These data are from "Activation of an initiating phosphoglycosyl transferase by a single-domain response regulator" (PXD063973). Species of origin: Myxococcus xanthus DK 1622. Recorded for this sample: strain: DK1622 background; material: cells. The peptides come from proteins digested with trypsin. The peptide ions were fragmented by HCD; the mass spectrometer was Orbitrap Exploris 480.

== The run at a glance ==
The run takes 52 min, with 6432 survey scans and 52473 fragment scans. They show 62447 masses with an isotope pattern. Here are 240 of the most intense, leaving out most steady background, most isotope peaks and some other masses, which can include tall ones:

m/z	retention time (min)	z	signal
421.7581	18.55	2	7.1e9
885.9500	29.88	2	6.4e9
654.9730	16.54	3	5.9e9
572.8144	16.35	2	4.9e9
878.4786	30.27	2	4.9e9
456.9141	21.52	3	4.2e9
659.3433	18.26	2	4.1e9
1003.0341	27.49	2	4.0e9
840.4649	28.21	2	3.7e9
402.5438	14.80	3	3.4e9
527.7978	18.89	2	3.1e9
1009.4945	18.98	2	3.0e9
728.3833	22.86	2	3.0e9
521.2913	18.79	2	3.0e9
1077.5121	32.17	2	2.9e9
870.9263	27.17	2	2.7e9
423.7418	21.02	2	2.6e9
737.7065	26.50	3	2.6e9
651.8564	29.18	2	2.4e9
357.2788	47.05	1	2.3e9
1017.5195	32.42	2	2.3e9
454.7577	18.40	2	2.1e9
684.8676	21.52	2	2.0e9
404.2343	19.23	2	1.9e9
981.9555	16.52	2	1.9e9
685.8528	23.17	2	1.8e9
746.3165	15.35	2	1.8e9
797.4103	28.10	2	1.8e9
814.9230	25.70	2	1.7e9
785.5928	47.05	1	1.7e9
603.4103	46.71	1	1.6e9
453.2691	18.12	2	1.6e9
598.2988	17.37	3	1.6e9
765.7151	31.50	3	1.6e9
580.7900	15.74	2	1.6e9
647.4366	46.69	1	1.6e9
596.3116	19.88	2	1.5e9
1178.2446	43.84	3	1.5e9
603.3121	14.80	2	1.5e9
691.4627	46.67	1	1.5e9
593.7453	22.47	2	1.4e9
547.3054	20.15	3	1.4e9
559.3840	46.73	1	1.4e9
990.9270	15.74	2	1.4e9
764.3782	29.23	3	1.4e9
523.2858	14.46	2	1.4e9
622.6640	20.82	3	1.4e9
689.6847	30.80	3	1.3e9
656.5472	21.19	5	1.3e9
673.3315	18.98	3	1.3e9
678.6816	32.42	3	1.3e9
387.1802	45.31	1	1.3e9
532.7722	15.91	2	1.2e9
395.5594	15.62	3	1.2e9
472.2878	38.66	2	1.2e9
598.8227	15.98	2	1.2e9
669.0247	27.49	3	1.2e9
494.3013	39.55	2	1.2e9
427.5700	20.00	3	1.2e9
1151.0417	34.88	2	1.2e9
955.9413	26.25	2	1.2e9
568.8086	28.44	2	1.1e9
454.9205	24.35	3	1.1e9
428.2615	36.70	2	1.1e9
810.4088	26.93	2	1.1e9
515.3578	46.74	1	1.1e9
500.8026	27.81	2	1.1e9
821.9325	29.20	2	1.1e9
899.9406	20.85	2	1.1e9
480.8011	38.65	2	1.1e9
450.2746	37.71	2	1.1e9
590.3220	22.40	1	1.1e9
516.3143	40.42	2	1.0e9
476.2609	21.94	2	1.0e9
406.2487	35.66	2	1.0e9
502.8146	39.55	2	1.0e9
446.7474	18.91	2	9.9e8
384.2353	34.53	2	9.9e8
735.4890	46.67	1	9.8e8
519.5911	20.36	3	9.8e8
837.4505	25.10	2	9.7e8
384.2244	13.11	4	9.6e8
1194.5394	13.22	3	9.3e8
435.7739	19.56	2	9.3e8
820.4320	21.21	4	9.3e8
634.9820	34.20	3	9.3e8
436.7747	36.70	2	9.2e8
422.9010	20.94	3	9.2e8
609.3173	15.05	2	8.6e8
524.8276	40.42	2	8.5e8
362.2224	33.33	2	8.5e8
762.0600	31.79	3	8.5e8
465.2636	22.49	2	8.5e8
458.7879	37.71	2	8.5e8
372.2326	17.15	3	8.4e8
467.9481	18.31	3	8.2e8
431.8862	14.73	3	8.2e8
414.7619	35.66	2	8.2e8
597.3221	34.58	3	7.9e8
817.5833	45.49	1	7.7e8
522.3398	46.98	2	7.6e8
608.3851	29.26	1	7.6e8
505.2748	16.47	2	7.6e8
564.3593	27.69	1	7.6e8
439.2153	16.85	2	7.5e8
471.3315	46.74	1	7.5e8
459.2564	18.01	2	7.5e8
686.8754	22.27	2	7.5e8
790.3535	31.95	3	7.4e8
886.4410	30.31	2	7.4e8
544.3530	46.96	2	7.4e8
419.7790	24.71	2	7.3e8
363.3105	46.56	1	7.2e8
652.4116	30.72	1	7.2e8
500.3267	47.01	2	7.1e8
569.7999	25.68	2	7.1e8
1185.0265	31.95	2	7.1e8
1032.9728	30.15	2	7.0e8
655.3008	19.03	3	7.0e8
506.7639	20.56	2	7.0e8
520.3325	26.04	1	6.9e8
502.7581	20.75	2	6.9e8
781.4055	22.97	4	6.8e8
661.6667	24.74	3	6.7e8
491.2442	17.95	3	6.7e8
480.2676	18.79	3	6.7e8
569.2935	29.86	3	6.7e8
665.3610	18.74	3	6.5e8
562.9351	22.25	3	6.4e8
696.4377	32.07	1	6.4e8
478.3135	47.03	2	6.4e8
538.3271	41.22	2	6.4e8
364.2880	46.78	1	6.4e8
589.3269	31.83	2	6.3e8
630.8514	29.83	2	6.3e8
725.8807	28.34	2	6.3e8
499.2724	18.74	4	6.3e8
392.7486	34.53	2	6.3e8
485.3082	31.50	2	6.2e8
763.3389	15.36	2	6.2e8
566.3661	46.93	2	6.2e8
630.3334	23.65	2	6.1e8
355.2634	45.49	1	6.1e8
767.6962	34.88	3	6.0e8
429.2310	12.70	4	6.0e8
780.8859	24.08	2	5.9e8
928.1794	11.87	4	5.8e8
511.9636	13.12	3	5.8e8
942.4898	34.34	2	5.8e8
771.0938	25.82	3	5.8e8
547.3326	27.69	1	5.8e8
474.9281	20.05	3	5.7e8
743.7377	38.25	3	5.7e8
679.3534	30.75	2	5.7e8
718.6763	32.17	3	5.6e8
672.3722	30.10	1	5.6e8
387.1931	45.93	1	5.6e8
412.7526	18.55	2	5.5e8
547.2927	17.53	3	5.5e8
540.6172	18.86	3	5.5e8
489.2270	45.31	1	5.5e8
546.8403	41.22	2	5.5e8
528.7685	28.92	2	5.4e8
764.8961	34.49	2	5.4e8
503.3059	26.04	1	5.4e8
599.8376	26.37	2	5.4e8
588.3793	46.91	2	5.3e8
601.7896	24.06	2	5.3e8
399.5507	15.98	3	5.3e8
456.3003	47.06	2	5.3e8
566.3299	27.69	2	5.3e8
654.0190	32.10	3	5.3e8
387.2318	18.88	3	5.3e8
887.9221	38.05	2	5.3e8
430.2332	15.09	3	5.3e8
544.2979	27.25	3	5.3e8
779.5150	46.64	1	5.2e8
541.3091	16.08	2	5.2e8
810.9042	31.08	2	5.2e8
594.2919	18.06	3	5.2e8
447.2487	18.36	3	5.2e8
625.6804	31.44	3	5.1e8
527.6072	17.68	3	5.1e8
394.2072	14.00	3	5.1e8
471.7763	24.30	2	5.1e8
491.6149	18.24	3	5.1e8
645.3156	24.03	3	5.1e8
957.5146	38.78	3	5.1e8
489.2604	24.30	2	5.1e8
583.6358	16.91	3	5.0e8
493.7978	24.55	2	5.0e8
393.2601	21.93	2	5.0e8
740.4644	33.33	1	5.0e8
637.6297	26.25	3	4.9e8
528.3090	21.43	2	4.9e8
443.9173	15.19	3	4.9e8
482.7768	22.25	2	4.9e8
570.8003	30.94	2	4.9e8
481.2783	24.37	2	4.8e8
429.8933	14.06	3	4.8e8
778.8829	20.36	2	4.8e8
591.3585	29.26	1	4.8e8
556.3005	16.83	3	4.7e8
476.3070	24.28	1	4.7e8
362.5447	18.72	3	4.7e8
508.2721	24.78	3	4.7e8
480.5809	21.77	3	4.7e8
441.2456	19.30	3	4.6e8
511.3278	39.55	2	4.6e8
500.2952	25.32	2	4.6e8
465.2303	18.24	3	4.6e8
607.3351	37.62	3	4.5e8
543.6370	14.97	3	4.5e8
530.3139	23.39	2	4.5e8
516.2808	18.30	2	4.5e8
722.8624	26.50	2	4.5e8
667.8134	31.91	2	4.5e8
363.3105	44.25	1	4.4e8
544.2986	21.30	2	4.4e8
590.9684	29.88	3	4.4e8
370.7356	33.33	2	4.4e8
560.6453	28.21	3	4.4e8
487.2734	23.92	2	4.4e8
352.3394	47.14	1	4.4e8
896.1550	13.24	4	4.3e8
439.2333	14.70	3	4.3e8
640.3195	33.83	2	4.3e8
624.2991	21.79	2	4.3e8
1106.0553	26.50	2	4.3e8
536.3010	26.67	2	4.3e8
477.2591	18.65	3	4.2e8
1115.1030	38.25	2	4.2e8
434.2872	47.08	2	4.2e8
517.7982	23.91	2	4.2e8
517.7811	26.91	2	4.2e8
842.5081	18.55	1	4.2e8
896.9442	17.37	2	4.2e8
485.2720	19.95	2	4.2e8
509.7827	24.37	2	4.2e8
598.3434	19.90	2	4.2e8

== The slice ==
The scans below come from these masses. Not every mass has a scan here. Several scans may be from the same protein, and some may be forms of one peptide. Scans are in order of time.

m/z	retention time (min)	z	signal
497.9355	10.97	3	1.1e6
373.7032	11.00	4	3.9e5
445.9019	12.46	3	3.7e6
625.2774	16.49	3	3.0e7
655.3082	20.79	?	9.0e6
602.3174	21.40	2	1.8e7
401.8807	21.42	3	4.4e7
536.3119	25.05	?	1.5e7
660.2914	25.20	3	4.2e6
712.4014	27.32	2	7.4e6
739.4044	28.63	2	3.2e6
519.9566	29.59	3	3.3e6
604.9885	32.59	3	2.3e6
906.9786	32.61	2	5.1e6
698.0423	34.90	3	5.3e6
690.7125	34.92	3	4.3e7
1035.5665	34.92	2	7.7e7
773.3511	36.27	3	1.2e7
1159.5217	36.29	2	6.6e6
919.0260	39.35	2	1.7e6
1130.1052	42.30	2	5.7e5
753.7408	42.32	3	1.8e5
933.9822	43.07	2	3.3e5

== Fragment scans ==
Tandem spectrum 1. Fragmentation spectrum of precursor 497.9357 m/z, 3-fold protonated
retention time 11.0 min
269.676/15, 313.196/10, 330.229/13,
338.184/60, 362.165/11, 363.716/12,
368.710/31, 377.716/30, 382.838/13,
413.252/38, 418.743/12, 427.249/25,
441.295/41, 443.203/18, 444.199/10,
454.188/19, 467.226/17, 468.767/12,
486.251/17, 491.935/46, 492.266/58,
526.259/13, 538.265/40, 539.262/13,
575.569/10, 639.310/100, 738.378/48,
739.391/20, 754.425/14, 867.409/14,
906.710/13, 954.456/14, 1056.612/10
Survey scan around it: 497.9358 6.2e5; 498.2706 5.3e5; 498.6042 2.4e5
Putative peptide: RVGKPSEVTAEYR
How sure: very strong, 99%
Source protein: O-antigen export system ATP-binding protein RfbB (rfbB, Q50863)
Assigned peaks: 338.18 [y2], 467.23 [y3], 538.27 [y4], 639.31 [y5], 738.38 [y6], 954.46 [y8], 526.26 [y9++], 313.20 [b3], 441.30 [b4], 269.68 [b5++], 754.43 [b7], 377.72 [b7++], 427.25 [b8++], 368.71 [b7-H2O++], 468.77 [b9-H2O++], 491.94 [parent-H2O+++], 492.27 [parent-NH3+++]

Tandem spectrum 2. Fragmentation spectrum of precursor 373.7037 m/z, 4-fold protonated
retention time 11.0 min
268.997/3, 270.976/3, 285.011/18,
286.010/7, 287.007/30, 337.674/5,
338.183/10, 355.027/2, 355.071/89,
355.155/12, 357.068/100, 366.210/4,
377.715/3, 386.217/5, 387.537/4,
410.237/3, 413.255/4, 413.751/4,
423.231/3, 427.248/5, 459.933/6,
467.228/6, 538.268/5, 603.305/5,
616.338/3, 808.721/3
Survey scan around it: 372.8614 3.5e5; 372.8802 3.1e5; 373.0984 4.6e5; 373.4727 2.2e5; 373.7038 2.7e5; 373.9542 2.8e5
The same neutral mass as scan 1, in a different charge state and at about the same time. Shared peaks include scan 1's b7++, b8++, y2, y3 and y4.
Putative peptide: RVGKPSEVTAEYR
How sure: strong, 90%
Source protein: O-antigen export system ATP-binding protein RfbB (rfbB, Q50863)
Assigned peaks: 338.18 [y2], 467.23 [y3], 538.27 [y4], 377.72 [b7++], 427.25 [b8++]

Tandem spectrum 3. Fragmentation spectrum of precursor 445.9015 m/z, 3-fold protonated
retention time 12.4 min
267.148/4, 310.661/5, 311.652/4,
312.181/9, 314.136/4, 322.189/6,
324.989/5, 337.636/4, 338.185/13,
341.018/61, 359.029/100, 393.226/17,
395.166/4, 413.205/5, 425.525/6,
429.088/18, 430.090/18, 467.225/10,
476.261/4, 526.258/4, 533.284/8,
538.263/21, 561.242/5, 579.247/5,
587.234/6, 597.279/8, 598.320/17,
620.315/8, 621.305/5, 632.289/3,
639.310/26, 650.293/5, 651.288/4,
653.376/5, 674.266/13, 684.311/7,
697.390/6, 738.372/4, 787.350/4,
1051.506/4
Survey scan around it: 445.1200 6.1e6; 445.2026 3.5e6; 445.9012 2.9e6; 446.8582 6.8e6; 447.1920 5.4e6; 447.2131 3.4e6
Against scan 1, the neutral mass is about 156.10 Da lighter. Shared peaks include scan 1's y2, y3, y4, y5, y6 and y9++. Shifted by that mass: scan 1's b7 to 598.32 (b6 here).
Putative peptide: VGKPSEVTAEYR
How sure: very strong, 99%
Source protein: O-antigen export system ATP-binding protein RfbB (rfbB, Q50863)
Assigned peaks: 338.19 [y2], 467.23 [y3], 538.26 [y4], 639.31 [y5], 738.37 [y6], 1051.51 [y9], 526.26 [y9++], 598.32 [b6], 697.39 [b7], 621.31 [y5-H2O], 314.14 [internal PSE], 413.21 [internal PSEV]
Looks chimeric with: AEHGPSASGM(ox)AFR/3 at m/z 445.20, with 322.19 [y2], 393.23 [y3], 395.17 [b4], 597.28 [y5], 650.29 [b7], 684.31 [y6]

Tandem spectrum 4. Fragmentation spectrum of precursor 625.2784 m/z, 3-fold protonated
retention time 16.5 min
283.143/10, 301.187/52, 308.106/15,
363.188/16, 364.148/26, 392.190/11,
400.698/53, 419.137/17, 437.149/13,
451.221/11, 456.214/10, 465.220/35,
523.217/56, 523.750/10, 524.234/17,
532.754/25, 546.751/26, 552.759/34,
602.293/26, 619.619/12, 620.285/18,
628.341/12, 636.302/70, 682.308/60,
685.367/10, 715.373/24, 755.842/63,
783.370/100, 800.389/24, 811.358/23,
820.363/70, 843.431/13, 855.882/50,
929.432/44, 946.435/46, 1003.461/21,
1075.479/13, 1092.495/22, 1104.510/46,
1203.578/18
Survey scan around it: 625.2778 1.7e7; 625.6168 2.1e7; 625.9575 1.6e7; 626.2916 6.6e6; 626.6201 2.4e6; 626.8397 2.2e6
Putative peptide: YAEFC(cam)VTC(cam)QGNKDGPK
How sure: very strong, 99%
Source protein: C4-type zinc finger domain protein, DksA/TraR family (MXAN_5718, Q1D0G7)
Assigned peaks: 301.19 [y3], 715.37 [y7], 843.43 [y8], 1003.46 [y9], 1104.51 [y10], 552.76 [y10++], 1203.58 [y11], 602.29 [y11++], 682.31 [y12++], 755.84 [y13++], 820.36 [y14++], 855.88 [y15++], 364.15 [b3], 811.36 [y14-H2O++], 308.11 [internal FC(cam)], 419.14 [internal EFC(cam)-H2O], 437.15 [internal EFC(cam)]

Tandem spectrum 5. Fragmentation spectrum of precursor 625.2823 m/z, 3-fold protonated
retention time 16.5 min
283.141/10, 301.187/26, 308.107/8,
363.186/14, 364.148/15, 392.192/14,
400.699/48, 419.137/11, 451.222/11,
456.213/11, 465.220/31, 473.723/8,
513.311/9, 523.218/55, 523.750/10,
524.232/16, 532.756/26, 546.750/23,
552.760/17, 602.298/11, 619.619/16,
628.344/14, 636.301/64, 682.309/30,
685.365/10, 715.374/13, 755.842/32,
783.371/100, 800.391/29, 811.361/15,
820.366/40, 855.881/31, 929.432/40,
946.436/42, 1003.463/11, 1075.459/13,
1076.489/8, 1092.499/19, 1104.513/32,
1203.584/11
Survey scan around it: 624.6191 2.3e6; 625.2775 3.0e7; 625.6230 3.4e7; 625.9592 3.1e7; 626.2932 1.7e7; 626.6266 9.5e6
The same precursor as scan 4 and at about the same time. Recurring here: that scan's y10, y10++, y11, y11++, y12++, y13++, y14++ and y15++.
Putative peptide: YAEFC(cam)VTC(cam)QGNKDGPK
How sure: strong, 90%
Source protein: C4-type zinc finger domain protein, DksA/TraR family (MXAN_5718, Q1D0G7)
Assigned peaks: 301.19 [y3], 715.37 [y7], 1003.46 [y9], 1104.51 [y10], 552.76 [y10++], 1203.58 [y11], 602.30 [y11++], 682.31 [y12++], 755.84 [y13++], 820.37 [y14++], 855.88 [y15++], 364.15 [b3], 811.36 [y14-H2O++]

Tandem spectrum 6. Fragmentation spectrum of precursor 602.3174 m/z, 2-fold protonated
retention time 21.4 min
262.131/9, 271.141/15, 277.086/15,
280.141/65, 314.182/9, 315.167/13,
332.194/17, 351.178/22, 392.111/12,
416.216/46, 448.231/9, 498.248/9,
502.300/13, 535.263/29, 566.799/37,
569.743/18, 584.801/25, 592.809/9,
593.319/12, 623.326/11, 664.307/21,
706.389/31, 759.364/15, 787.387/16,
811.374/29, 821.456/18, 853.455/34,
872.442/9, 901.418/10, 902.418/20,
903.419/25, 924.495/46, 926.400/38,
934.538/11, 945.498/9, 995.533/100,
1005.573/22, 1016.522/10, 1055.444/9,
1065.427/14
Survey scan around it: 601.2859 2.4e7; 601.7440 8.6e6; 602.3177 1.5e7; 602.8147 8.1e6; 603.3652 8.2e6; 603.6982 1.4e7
Putative peptide: AHAAFGFGLQGK
How sure: very strong, 99%
Source protein: Outer membrane protein beta-barrel domain-containing protein (MXAN_7340, Q1CVX0)
Assigned peaks: 332.19 [y3], 502.30 [y5], 706.39 [y7], 853.46 [y8], 924.50 [y9], 995.53 [y10], 566.80 [y11++], 280.14 [b3], 351.18 [b4], 498.25 [b5], 759.36 [b8], 872.44 [b9], 314.18 [y3-H2O], 315.17 [y3-NH3], 262.13 [b3-H2O], 593.32 [parent-H2O++]
Looks chimeric with: M(ox)EDFESSWR/2 at m/z 601.74, with 277.09 [b2], 392.11 [b3], 448.23 [y3], 535.26 [y4], 664.31 [y5], 811.37 [y6], 926.40 [y7], 1055.44 [y8]

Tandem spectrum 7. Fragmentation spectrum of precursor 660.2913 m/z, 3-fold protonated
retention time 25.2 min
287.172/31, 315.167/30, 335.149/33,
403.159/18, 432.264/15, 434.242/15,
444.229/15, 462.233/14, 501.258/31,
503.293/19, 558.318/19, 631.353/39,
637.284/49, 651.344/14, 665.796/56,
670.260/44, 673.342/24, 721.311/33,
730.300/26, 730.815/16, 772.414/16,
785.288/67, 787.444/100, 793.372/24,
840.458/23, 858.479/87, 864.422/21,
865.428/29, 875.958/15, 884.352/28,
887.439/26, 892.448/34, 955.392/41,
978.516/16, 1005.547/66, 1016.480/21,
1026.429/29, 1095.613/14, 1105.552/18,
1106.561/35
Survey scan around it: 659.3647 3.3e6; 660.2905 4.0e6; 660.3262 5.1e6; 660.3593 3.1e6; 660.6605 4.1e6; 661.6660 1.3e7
Putative peptide: ADFSVEGPC(cam)EDVDFHVR
How sure: strong, 90%
Source protein: O-antigen export system ATP-binding protein RfbB (rfbB, Q50863)
Assigned peaks: 558.32 [y4], 673.34 [y5], 772.41 [y6], 887.44 [y7], 444.23 [y7++], 1016.48 [y8], 637.28 [y10++], 665.80 [y11++], 721.31 [y12-H2O++], 403.16 [b4-H2O]
Looks chimeric with: GKALDINQLAAVDGYDC(cam)R/3 at m/z 660.33, with 335.15 [y2], 670.26 [y5], 785.29 [y6], 840.46 [b8], 884.35 [y7], 955.39 [y8], 1026.43 [y9], 1095.61 [b11]

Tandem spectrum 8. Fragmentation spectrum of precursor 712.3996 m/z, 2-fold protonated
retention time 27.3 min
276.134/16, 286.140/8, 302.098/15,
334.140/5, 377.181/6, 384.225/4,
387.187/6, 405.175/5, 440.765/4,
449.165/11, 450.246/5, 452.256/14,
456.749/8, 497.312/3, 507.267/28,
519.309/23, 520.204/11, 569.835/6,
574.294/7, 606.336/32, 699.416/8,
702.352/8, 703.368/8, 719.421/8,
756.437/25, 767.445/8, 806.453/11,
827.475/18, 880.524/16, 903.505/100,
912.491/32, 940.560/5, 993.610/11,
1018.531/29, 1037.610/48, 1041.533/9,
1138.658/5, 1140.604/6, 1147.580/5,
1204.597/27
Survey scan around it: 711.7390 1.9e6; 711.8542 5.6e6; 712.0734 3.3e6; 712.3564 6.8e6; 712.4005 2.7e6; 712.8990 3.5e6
Putative peptide: GVETPLAGPLSVGAR
How sure: strong, 90%
Source protein: Outer membrane protein beta-barrel domain-containing protein (MXAN_7340, Q1CVX0)
Assigned peaks: 699.42 [y7], 756.44 [y8], 827.48 [y9], 940.56 [y10], 1037.61 [y11], 519.31 [y11++], 1138.66 [y12], 569.84 [y12++], 286.14 [b3], 387.19 [b4]

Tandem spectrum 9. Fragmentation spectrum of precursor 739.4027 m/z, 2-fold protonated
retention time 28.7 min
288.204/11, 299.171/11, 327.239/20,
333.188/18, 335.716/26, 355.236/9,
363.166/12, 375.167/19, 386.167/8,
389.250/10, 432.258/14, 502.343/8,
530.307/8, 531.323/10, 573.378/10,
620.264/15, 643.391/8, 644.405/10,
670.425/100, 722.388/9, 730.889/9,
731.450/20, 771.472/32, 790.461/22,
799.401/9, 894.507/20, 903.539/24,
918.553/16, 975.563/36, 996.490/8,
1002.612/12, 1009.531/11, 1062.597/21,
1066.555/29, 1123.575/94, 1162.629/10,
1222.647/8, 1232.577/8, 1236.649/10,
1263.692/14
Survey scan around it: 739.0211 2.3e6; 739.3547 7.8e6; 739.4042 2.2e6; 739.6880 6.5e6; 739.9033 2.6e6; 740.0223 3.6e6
Putative peptide: LGALGGDYSLVVSAR
How sure: very strong, 99%
Source protein: O-antigen export system ATP-binding protein RfbB (rfbB, Q50863)
Assigned peaks: 333.19 [y3], 432.26 [y4], 531.32 [y5], 644.41 [y6], 731.45 [y7], 894.51 [y8], 1009.53 [y9], 1066.56 [y10], 1123.58 [y11], 1236.65 [y12], 355.24 [b4], 327.24 [a4], 730.89 [parent-NH3++], 299.17 [internal GALG]

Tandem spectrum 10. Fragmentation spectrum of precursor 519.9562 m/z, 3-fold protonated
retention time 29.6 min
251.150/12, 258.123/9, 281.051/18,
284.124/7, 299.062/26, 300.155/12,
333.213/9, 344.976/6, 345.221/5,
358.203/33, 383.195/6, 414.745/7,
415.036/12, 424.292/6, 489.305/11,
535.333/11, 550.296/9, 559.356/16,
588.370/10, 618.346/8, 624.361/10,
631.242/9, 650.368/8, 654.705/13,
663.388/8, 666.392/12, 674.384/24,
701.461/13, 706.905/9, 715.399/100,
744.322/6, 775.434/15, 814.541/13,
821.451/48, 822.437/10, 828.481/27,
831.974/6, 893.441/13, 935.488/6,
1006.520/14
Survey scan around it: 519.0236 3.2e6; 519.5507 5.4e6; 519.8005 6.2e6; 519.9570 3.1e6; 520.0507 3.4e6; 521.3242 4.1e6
Putative peptide: PESMDAIILKDVVK
How sure: strong, 90%
Source protein: O-antigen export system ATP-binding protein RfbB (rfbB, Q50863)
Assigned peaks: 588.37 [y5], 701.46 [y6], 814.54 [y7], 666.39 [y12++], 631.24 [b6], 744.32 [b7]
Looks chimeric with: IAEVLHINDLKLPEGVSVK/4 at m/z 519.30, with 333.21 [y3], 489.31 [y5], 618.35 [y6], 663.39 [b6], 715.40 [y7], 828.48 [y8]

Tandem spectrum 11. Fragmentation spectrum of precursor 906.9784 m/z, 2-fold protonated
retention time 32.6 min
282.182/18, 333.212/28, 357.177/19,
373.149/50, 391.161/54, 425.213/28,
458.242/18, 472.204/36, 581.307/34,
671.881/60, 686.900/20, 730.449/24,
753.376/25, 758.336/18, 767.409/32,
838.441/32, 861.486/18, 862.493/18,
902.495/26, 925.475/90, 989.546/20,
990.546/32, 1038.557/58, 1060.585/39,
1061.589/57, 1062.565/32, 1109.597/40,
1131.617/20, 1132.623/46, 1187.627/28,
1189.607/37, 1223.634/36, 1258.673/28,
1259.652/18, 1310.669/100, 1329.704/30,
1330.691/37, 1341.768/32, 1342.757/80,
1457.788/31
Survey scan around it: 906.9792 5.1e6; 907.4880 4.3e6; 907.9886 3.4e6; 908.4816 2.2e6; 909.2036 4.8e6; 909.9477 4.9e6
Putative peptide: DLQDPLAAQMGVAAVVSK
How sure: strong, 90%
Source protein: Peptidase M54 (MXAN_0282, Q1DFL1)
Assigned peaks: 333.21 [y3], 730.45 [y8], 861.49 [y9], 989.55 [y10], 1060.59 [y11], 1131.62 [y12], 1341.77 [y14], 357.18 [b3], 472.20 [b4], 753.38 [b7], 862.49 [y9 M+1]
Looks chimeric with: EFNISNALSASVGVSYR/2 at m/z 907.46, with 391.16 [b3], 425.21 [y3], 581.31 [y5], 767.41 [y7], 838.44 [y8], 925.48 [y9], 1038.56 [y10], 1109.60 [y11], 1223.63 [y12], 1310.67 [y13]

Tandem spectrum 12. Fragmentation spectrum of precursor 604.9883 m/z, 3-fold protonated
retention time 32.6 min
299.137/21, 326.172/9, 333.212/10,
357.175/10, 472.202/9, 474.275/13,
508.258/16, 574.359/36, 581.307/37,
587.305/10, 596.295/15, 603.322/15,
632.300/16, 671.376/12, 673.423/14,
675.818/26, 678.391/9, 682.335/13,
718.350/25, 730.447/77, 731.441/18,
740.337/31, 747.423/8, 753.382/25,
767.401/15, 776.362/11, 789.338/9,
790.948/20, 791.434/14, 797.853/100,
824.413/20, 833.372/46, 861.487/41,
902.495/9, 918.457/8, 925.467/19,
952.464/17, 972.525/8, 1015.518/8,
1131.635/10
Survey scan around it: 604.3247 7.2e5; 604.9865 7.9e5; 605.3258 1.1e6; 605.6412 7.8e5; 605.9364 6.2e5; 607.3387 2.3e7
The same neutral mass as scan 11, at another charge and at about the same time. Recurring here: scan 11's b3, b4, b7, y3, y8, y9 and y12.
Putative peptide: DLQDPLAAQMGVAAVVSK
How sure: very strong, 99%
Source protein: Peptidase M54 (MXAN_0282, Q1DFL1)
Assigned peaks: 333.21 [y3], 574.36 [y6], 673.42 [y7], 730.45 [y8], 861.49 [y9], 1131.64 [y12], 671.38 [y14++], 357.18 [b3], 472.20 [b4], 682.34 [b6], 753.38 [b7], 824.41 [b8], 952.46 [b9], 972.53 [y10-NH3], 326.17 [internal DPL]

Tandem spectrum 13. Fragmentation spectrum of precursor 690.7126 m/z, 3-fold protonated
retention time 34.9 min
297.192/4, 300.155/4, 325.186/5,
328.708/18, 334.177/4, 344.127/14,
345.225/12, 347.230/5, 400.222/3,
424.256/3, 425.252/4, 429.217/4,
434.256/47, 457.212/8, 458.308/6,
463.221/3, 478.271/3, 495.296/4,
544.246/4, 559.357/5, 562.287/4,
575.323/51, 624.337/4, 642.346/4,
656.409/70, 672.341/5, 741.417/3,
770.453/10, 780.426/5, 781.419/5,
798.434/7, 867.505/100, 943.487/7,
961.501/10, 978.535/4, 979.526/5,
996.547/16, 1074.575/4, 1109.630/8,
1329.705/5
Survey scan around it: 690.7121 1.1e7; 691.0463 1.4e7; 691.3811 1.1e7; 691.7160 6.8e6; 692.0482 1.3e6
Putative peptide: AASIGLEVGYLEPNPTIGLR
How sure: very strong, 99%
Source protein: Outer membrane protein beta-barrel domain-containing protein (MXAN_7340, Q1CVX0)
Assigned peaks: 345.23 [y3], 458.31 [y4], 559.36 [y5], 656.41 [y6], 328.71 [y6++], 770.45 [y7], 867.51 [y8], 434.26 [y8++], 996.55 [y9], 1109.63 [y10], 1329.71 [y12], 400.22 [b5], 642.35 [b7], 741.42 [b8], 798.43 [b9], 961.50 [b10], 1074.58 [b11], 425.25 [y8-H2O++], 978.54 [y9-H2O], 979.53 [y9-NH3], 325.19 [b4-H2O], 495.30 [b6-H2O], 624.34 [b7-H2O], 780.43 [b9-H2O], 943.49 [b10-H2O], 300.16 [internal GLE], 334.18 [internal GYL], 463.22 [internal GYLE]

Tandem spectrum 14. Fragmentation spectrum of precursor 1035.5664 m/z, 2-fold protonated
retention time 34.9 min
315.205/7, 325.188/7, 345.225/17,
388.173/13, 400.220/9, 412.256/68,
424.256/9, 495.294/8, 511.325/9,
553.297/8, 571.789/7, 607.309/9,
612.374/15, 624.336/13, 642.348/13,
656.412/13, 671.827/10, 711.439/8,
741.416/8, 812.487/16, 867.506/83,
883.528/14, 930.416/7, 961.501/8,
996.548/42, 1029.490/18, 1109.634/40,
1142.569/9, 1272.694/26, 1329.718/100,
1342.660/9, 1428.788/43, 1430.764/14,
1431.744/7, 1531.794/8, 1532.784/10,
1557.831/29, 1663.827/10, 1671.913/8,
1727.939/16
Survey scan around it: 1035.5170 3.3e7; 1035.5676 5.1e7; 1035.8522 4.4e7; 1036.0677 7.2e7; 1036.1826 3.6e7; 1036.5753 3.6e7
The same neutral mass as scan 13, in a different charge state and at about the same time. Recurring here: scan 13's b8, b10, y3, y6, y8, y9, y10 and y12.
Putative peptide: AASIGLEVGYLEPNPTIGLR
How sure: very strong, 99%
Source protein: Outer membrane protein beta-barrel domain-containing protein (MXAN_7340, Q1CVX0)
Assigned peaks: 345.23 [y3], 656.41 [y6], 867.51 [y8], 996.55 [y9], 1109.63 [y10], 1272.69 [y11], 1329.72 [y12], 1428.79 [y13], 1557.83 [y14], 1727.94 [y16], 400.22 [b5], 642.35 [b7], 741.42 [b8], 961.50 [b10], 325.19 [b4-H2O], 495.29 [b6-H2O], 624.34 [b7-H2O]

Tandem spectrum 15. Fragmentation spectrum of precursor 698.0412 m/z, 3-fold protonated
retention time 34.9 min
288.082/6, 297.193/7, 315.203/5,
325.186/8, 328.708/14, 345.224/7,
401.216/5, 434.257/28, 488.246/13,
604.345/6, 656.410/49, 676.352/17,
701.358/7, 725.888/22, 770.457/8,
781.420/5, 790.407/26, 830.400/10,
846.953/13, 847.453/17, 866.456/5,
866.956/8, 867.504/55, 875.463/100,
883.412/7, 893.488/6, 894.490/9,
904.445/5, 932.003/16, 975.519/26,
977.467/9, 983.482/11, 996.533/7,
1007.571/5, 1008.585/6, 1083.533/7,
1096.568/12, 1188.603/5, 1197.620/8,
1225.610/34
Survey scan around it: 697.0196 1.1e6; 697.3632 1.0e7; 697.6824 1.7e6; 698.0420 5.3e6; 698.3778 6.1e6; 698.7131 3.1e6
Putative peptide: no reliable match

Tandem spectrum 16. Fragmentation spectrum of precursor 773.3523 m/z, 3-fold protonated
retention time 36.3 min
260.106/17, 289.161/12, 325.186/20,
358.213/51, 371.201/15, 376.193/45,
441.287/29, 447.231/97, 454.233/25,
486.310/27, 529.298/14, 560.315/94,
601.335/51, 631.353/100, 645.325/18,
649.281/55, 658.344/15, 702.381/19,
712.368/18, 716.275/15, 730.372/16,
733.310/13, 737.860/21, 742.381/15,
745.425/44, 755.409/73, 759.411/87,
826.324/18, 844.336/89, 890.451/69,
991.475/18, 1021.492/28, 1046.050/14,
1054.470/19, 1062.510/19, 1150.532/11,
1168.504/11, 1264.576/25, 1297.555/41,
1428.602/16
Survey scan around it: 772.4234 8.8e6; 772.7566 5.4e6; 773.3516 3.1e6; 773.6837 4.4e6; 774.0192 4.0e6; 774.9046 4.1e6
Putative peptide: IGGDEDEQPLNEMMQAIASNR
How sure: very strong, 99%
Source protein: C4-type zinc finger domain protein, DksA/TraR family (MXAN_5718, Q1D0G7)
Assigned peaks: 289.16 [y2], 376.19 [y3], 447.23 [y4], 560.32 [y5], 631.35 [y6], 759.41 [y7], 890.45 [y8], 1021.49 [y9], 1150.53 [y10], 1264.58 [y11], 737.86 [y13++], 716.28 [b7], 844.34 [b8], 1054.47 [b10], 1168.50 [b11], 1297.56 [b12], 1428.60 [b13], 742.38 [y7-NH3], 371.20 [y7-H2O++], 826.32 [b8-H2O], 260.11 [internal MQ], 325.19 [internal PLN], 454.23 [internal PLNE]

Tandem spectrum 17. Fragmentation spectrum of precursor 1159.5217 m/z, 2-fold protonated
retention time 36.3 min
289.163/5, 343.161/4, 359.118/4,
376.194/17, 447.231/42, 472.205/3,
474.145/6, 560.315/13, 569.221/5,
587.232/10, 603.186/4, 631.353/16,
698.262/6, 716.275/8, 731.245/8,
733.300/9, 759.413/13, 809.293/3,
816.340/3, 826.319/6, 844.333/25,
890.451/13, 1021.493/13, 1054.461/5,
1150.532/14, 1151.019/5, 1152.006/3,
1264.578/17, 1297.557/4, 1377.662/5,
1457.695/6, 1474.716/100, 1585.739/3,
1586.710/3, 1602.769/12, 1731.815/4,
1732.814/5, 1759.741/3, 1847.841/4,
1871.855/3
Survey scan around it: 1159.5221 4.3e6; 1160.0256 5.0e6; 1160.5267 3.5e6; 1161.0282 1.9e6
Same neutral mass as scan 16, at another charge and at about the same time. Recurring here: scan 16's y4, y5, y6, y7, y8, y9, y10 and y11.
Putative peptide: IGGDEDEQPLNEMMQAIASNR
How sure: very strong, 99%
Source protein: C4-type zinc finger domain protein, DksA/TraR family (MXAN_5718, Q1D0G7)
Assigned peaks: 289.16 [y2], 376.19 [y3], 447.23 [y4], 560.32 [y5], 631.35 [y6], 759.41 [y7], 890.45 [y8], 1021.49 [y9], 1150.53 [y10], 1264.58 [y11], 1377.66 [y12], 1474.72 [y13], 1602.77 [y14], 1731.82 [y15], 343.16 [b4], 472.21 [b5], 587.23 [b6], 716.28 [b7], 844.33 [b8], 1054.46 [b10], 1297.56 [b12], 1457.70 [y13-NH3], 1585.74 [y14-NH3], 569.22 [b6-H2O], 698.26 [b7-H2O], 826.32 [b8-H2O], 816.34 [a8], 1151.02 [parent-NH3++], 359.12 [internal GGDE], 1732.81 [y15 M+1]

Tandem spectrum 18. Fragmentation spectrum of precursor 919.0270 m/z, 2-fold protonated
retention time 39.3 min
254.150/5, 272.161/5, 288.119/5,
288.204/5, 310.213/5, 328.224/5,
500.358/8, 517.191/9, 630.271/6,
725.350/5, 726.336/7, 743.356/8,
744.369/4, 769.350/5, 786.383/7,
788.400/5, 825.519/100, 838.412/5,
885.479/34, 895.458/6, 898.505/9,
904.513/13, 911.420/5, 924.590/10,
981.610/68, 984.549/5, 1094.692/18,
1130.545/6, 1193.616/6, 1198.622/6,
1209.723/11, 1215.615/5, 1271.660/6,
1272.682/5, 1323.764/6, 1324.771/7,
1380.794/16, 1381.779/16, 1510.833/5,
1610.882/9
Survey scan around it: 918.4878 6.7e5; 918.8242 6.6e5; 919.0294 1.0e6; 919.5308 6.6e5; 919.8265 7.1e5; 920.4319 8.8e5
Putative peptide: LITEGNDIGVPLDLVLR
How sure: very strong, 99%
Source protein: Outer membrane protein beta-barrel domain-containing protein (MXAN_7340, Q1CVX0)
Assigned peaks: 288.20 [y2], 500.36 [y4], 825.52 [y7], 924.59 [y8], 981.61 [y9], 1094.69 [y10], 1209.72 [y11], 1323.76 [y12], 1380.79 [y13], 1610.88 [y15], 328.22 [b3], 743.36 [b7], 310.21 [b3-H2O], 725.35 [b7-H2O], 726.34 [b7-NH3], 895.46 [b9-H2O], 254.15 [internal GVP], 288.12 [internal TEG], 1324.77 [y12 M+1]

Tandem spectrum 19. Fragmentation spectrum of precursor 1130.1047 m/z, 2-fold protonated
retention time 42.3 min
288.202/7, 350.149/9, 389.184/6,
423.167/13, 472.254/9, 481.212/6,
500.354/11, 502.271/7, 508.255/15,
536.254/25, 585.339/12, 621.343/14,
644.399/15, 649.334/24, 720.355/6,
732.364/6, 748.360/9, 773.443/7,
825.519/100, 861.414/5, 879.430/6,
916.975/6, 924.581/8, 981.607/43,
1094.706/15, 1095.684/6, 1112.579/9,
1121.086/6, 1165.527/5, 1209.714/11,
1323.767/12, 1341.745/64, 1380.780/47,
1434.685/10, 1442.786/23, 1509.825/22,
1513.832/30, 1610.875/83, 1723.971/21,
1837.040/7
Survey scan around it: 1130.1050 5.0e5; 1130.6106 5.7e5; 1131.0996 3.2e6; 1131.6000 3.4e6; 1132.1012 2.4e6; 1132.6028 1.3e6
Compared with scan 18, the neutral mass is about 422.16 Da heavier. Shared peaks include that scan's y7, y8, y9, y10, y11, y12, y13 and y15. Moved by the same mass: that scan's b7 to 1165.53 (b11 here).
Putative peptide: FGAM(ox)LITEGNDIGVPLDLVLR
How sure: very strong, 99%
Source protein: Outer membrane protein beta-barrel domain-containing protein (MXAN_7340, Q1CVX0)
Assigned peaks: 288.20 [y2], 500.35 [y4], 825.52 [y7], 924.58 [y8], 981.61 [y9], 1094.71 [y10], 1209.71 [y11], 1323.77 [y12], 1380.78 [y13], 1509.83 [y14], 1610.88 [y15], 1723.97 [y16], 1837.04 [y17], 423.17 [b4], 536.25 [b5], 649.33 [b6], 879.43 [b8], 1165.53 [b11], 1434.69 [b14], 472.25 [b5-CH4SO], 585.34 [b6-CH4SO], 732.36 [b7-H2O], 861.41 [b8-H2O], 508.26 [a5], 621.34 [a6], 1121.09 [parent-H2O++], 389.18 [internal GAM(ox)L]

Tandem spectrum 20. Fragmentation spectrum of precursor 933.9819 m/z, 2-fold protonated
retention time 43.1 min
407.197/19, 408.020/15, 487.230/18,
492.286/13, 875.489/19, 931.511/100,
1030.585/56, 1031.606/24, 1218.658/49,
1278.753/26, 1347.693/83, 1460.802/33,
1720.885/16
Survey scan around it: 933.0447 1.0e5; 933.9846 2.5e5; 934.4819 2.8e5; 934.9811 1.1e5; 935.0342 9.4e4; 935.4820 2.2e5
Putative peptide: SGVYIEGMVGPWLVFGR
How sure: strong, 90%
Source protein: Outer membrane protein beta-barrel domain-containing protein (MXAN_7340, Q1CVX0)
Assigned peaks: 931.51 [y8], 1030.59 [y9], 1218.66 [y11], 1347.69 [y12], 407.20 [b4]

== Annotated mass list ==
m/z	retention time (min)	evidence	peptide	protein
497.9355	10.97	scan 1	RVGKPSEVTAEYR	rfbB
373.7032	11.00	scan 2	RVGKPSEVTAEYR	rfbB
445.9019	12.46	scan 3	VGKPSEVTAEYR	rfbB
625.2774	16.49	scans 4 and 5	YAEFC(cam)VTC(cam)QGNKDGPK	C4-type zinc finger domain protein, DksA/TraR family (Q1D0G7)
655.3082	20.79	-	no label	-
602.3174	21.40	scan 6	AHAAFGFGLQGK	Outer membrane protein beta-barrel domain-containing protein (Q1CVX0)
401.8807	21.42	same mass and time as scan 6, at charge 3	AHAAFGFGLQGK	Outer membrane protein beta-barrel domain-containing protein (Q1CVX0)
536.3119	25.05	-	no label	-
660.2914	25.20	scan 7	ADFSVEGPC(cam)EDVDFHVR	rfbB
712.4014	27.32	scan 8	GVETPLAGPLSVGAR	Outer membrane protein beta-barrel domain-containing protein (Q1CVX0)
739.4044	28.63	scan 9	LGALGGDYSLVVSAR	rfbB
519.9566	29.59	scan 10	PESMDAIILKDVVK	rfbB
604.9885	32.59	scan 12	DLQDPLAAQMGVAAVVSK	Peptidase M54 (Q1DFL1)
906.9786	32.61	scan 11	DLQDPLAAQMGVAAVVSK	Peptidase M54 (Q1DFL1)
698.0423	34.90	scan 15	no label	-
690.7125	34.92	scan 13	AASIGLEVGYLEPNPTIGLR	Outer membrane protein beta-barrel domain-containing protein (Q1CVX0)
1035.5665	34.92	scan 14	AASIGLEVGYLEPNPTIGLR	Outer membrane protein beta-barrel domain-containing protein (Q1CVX0)
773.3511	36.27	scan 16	IGGDEDEQPLNEMMQAIASNR	C4-type zinc finger domain protein, DksA/TraR family (Q1D0G7)
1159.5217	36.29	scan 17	IGGDEDEQPLNEMMQAIASNR	C4-type zinc finger domain protein, DksA/TraR family (Q1D0G7)
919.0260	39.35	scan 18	LITEGNDIGVPLDLVLR	Outer membrane protein beta-barrel domain-containing protein (Q1CVX0)
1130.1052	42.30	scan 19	FGAM(ox)LITEGNDIGVPLDLVLR	Outer membrane protein beta-barrel domain-containing protein (Q1CVX0)
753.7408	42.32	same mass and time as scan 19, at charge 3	FGAM(ox)LITEGNDIGVPLDLVLR	Outer membrane protein beta-barrel domain-containing protein (Q1CVX0)
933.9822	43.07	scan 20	SGVYIEGMVGPWLVFGR	Outer membrane protein beta-barrel domain-containing protein (Q1CVX0)

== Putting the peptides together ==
- Scans 1, 2, 3, 7, 9 and 10: 5 peptides of O-antigen export system ATP-binding protein RfbB (rfbB, Q50863). These scans cover residues 2-15, 236-248, 315-331 and 368-382 of its 437 residues.
- Scans 4, 5, 16 and 17: 2 peptides of C4-type zinc finger domain protein, DksA/TraR family (MXAN_5718, Q1D0G7). These scans cover residues 38-58 and 103-118 of its 130 residues.
- Scans 6, 8, 13, 14, 18, 19 and 20: 6 peptides of Outer membrane protein beta-barrel domain-containing protein (MXAN_7340, Q1CVX0). These scans cover residues 75-110, 116-132 and 138-169 of its 174 residues.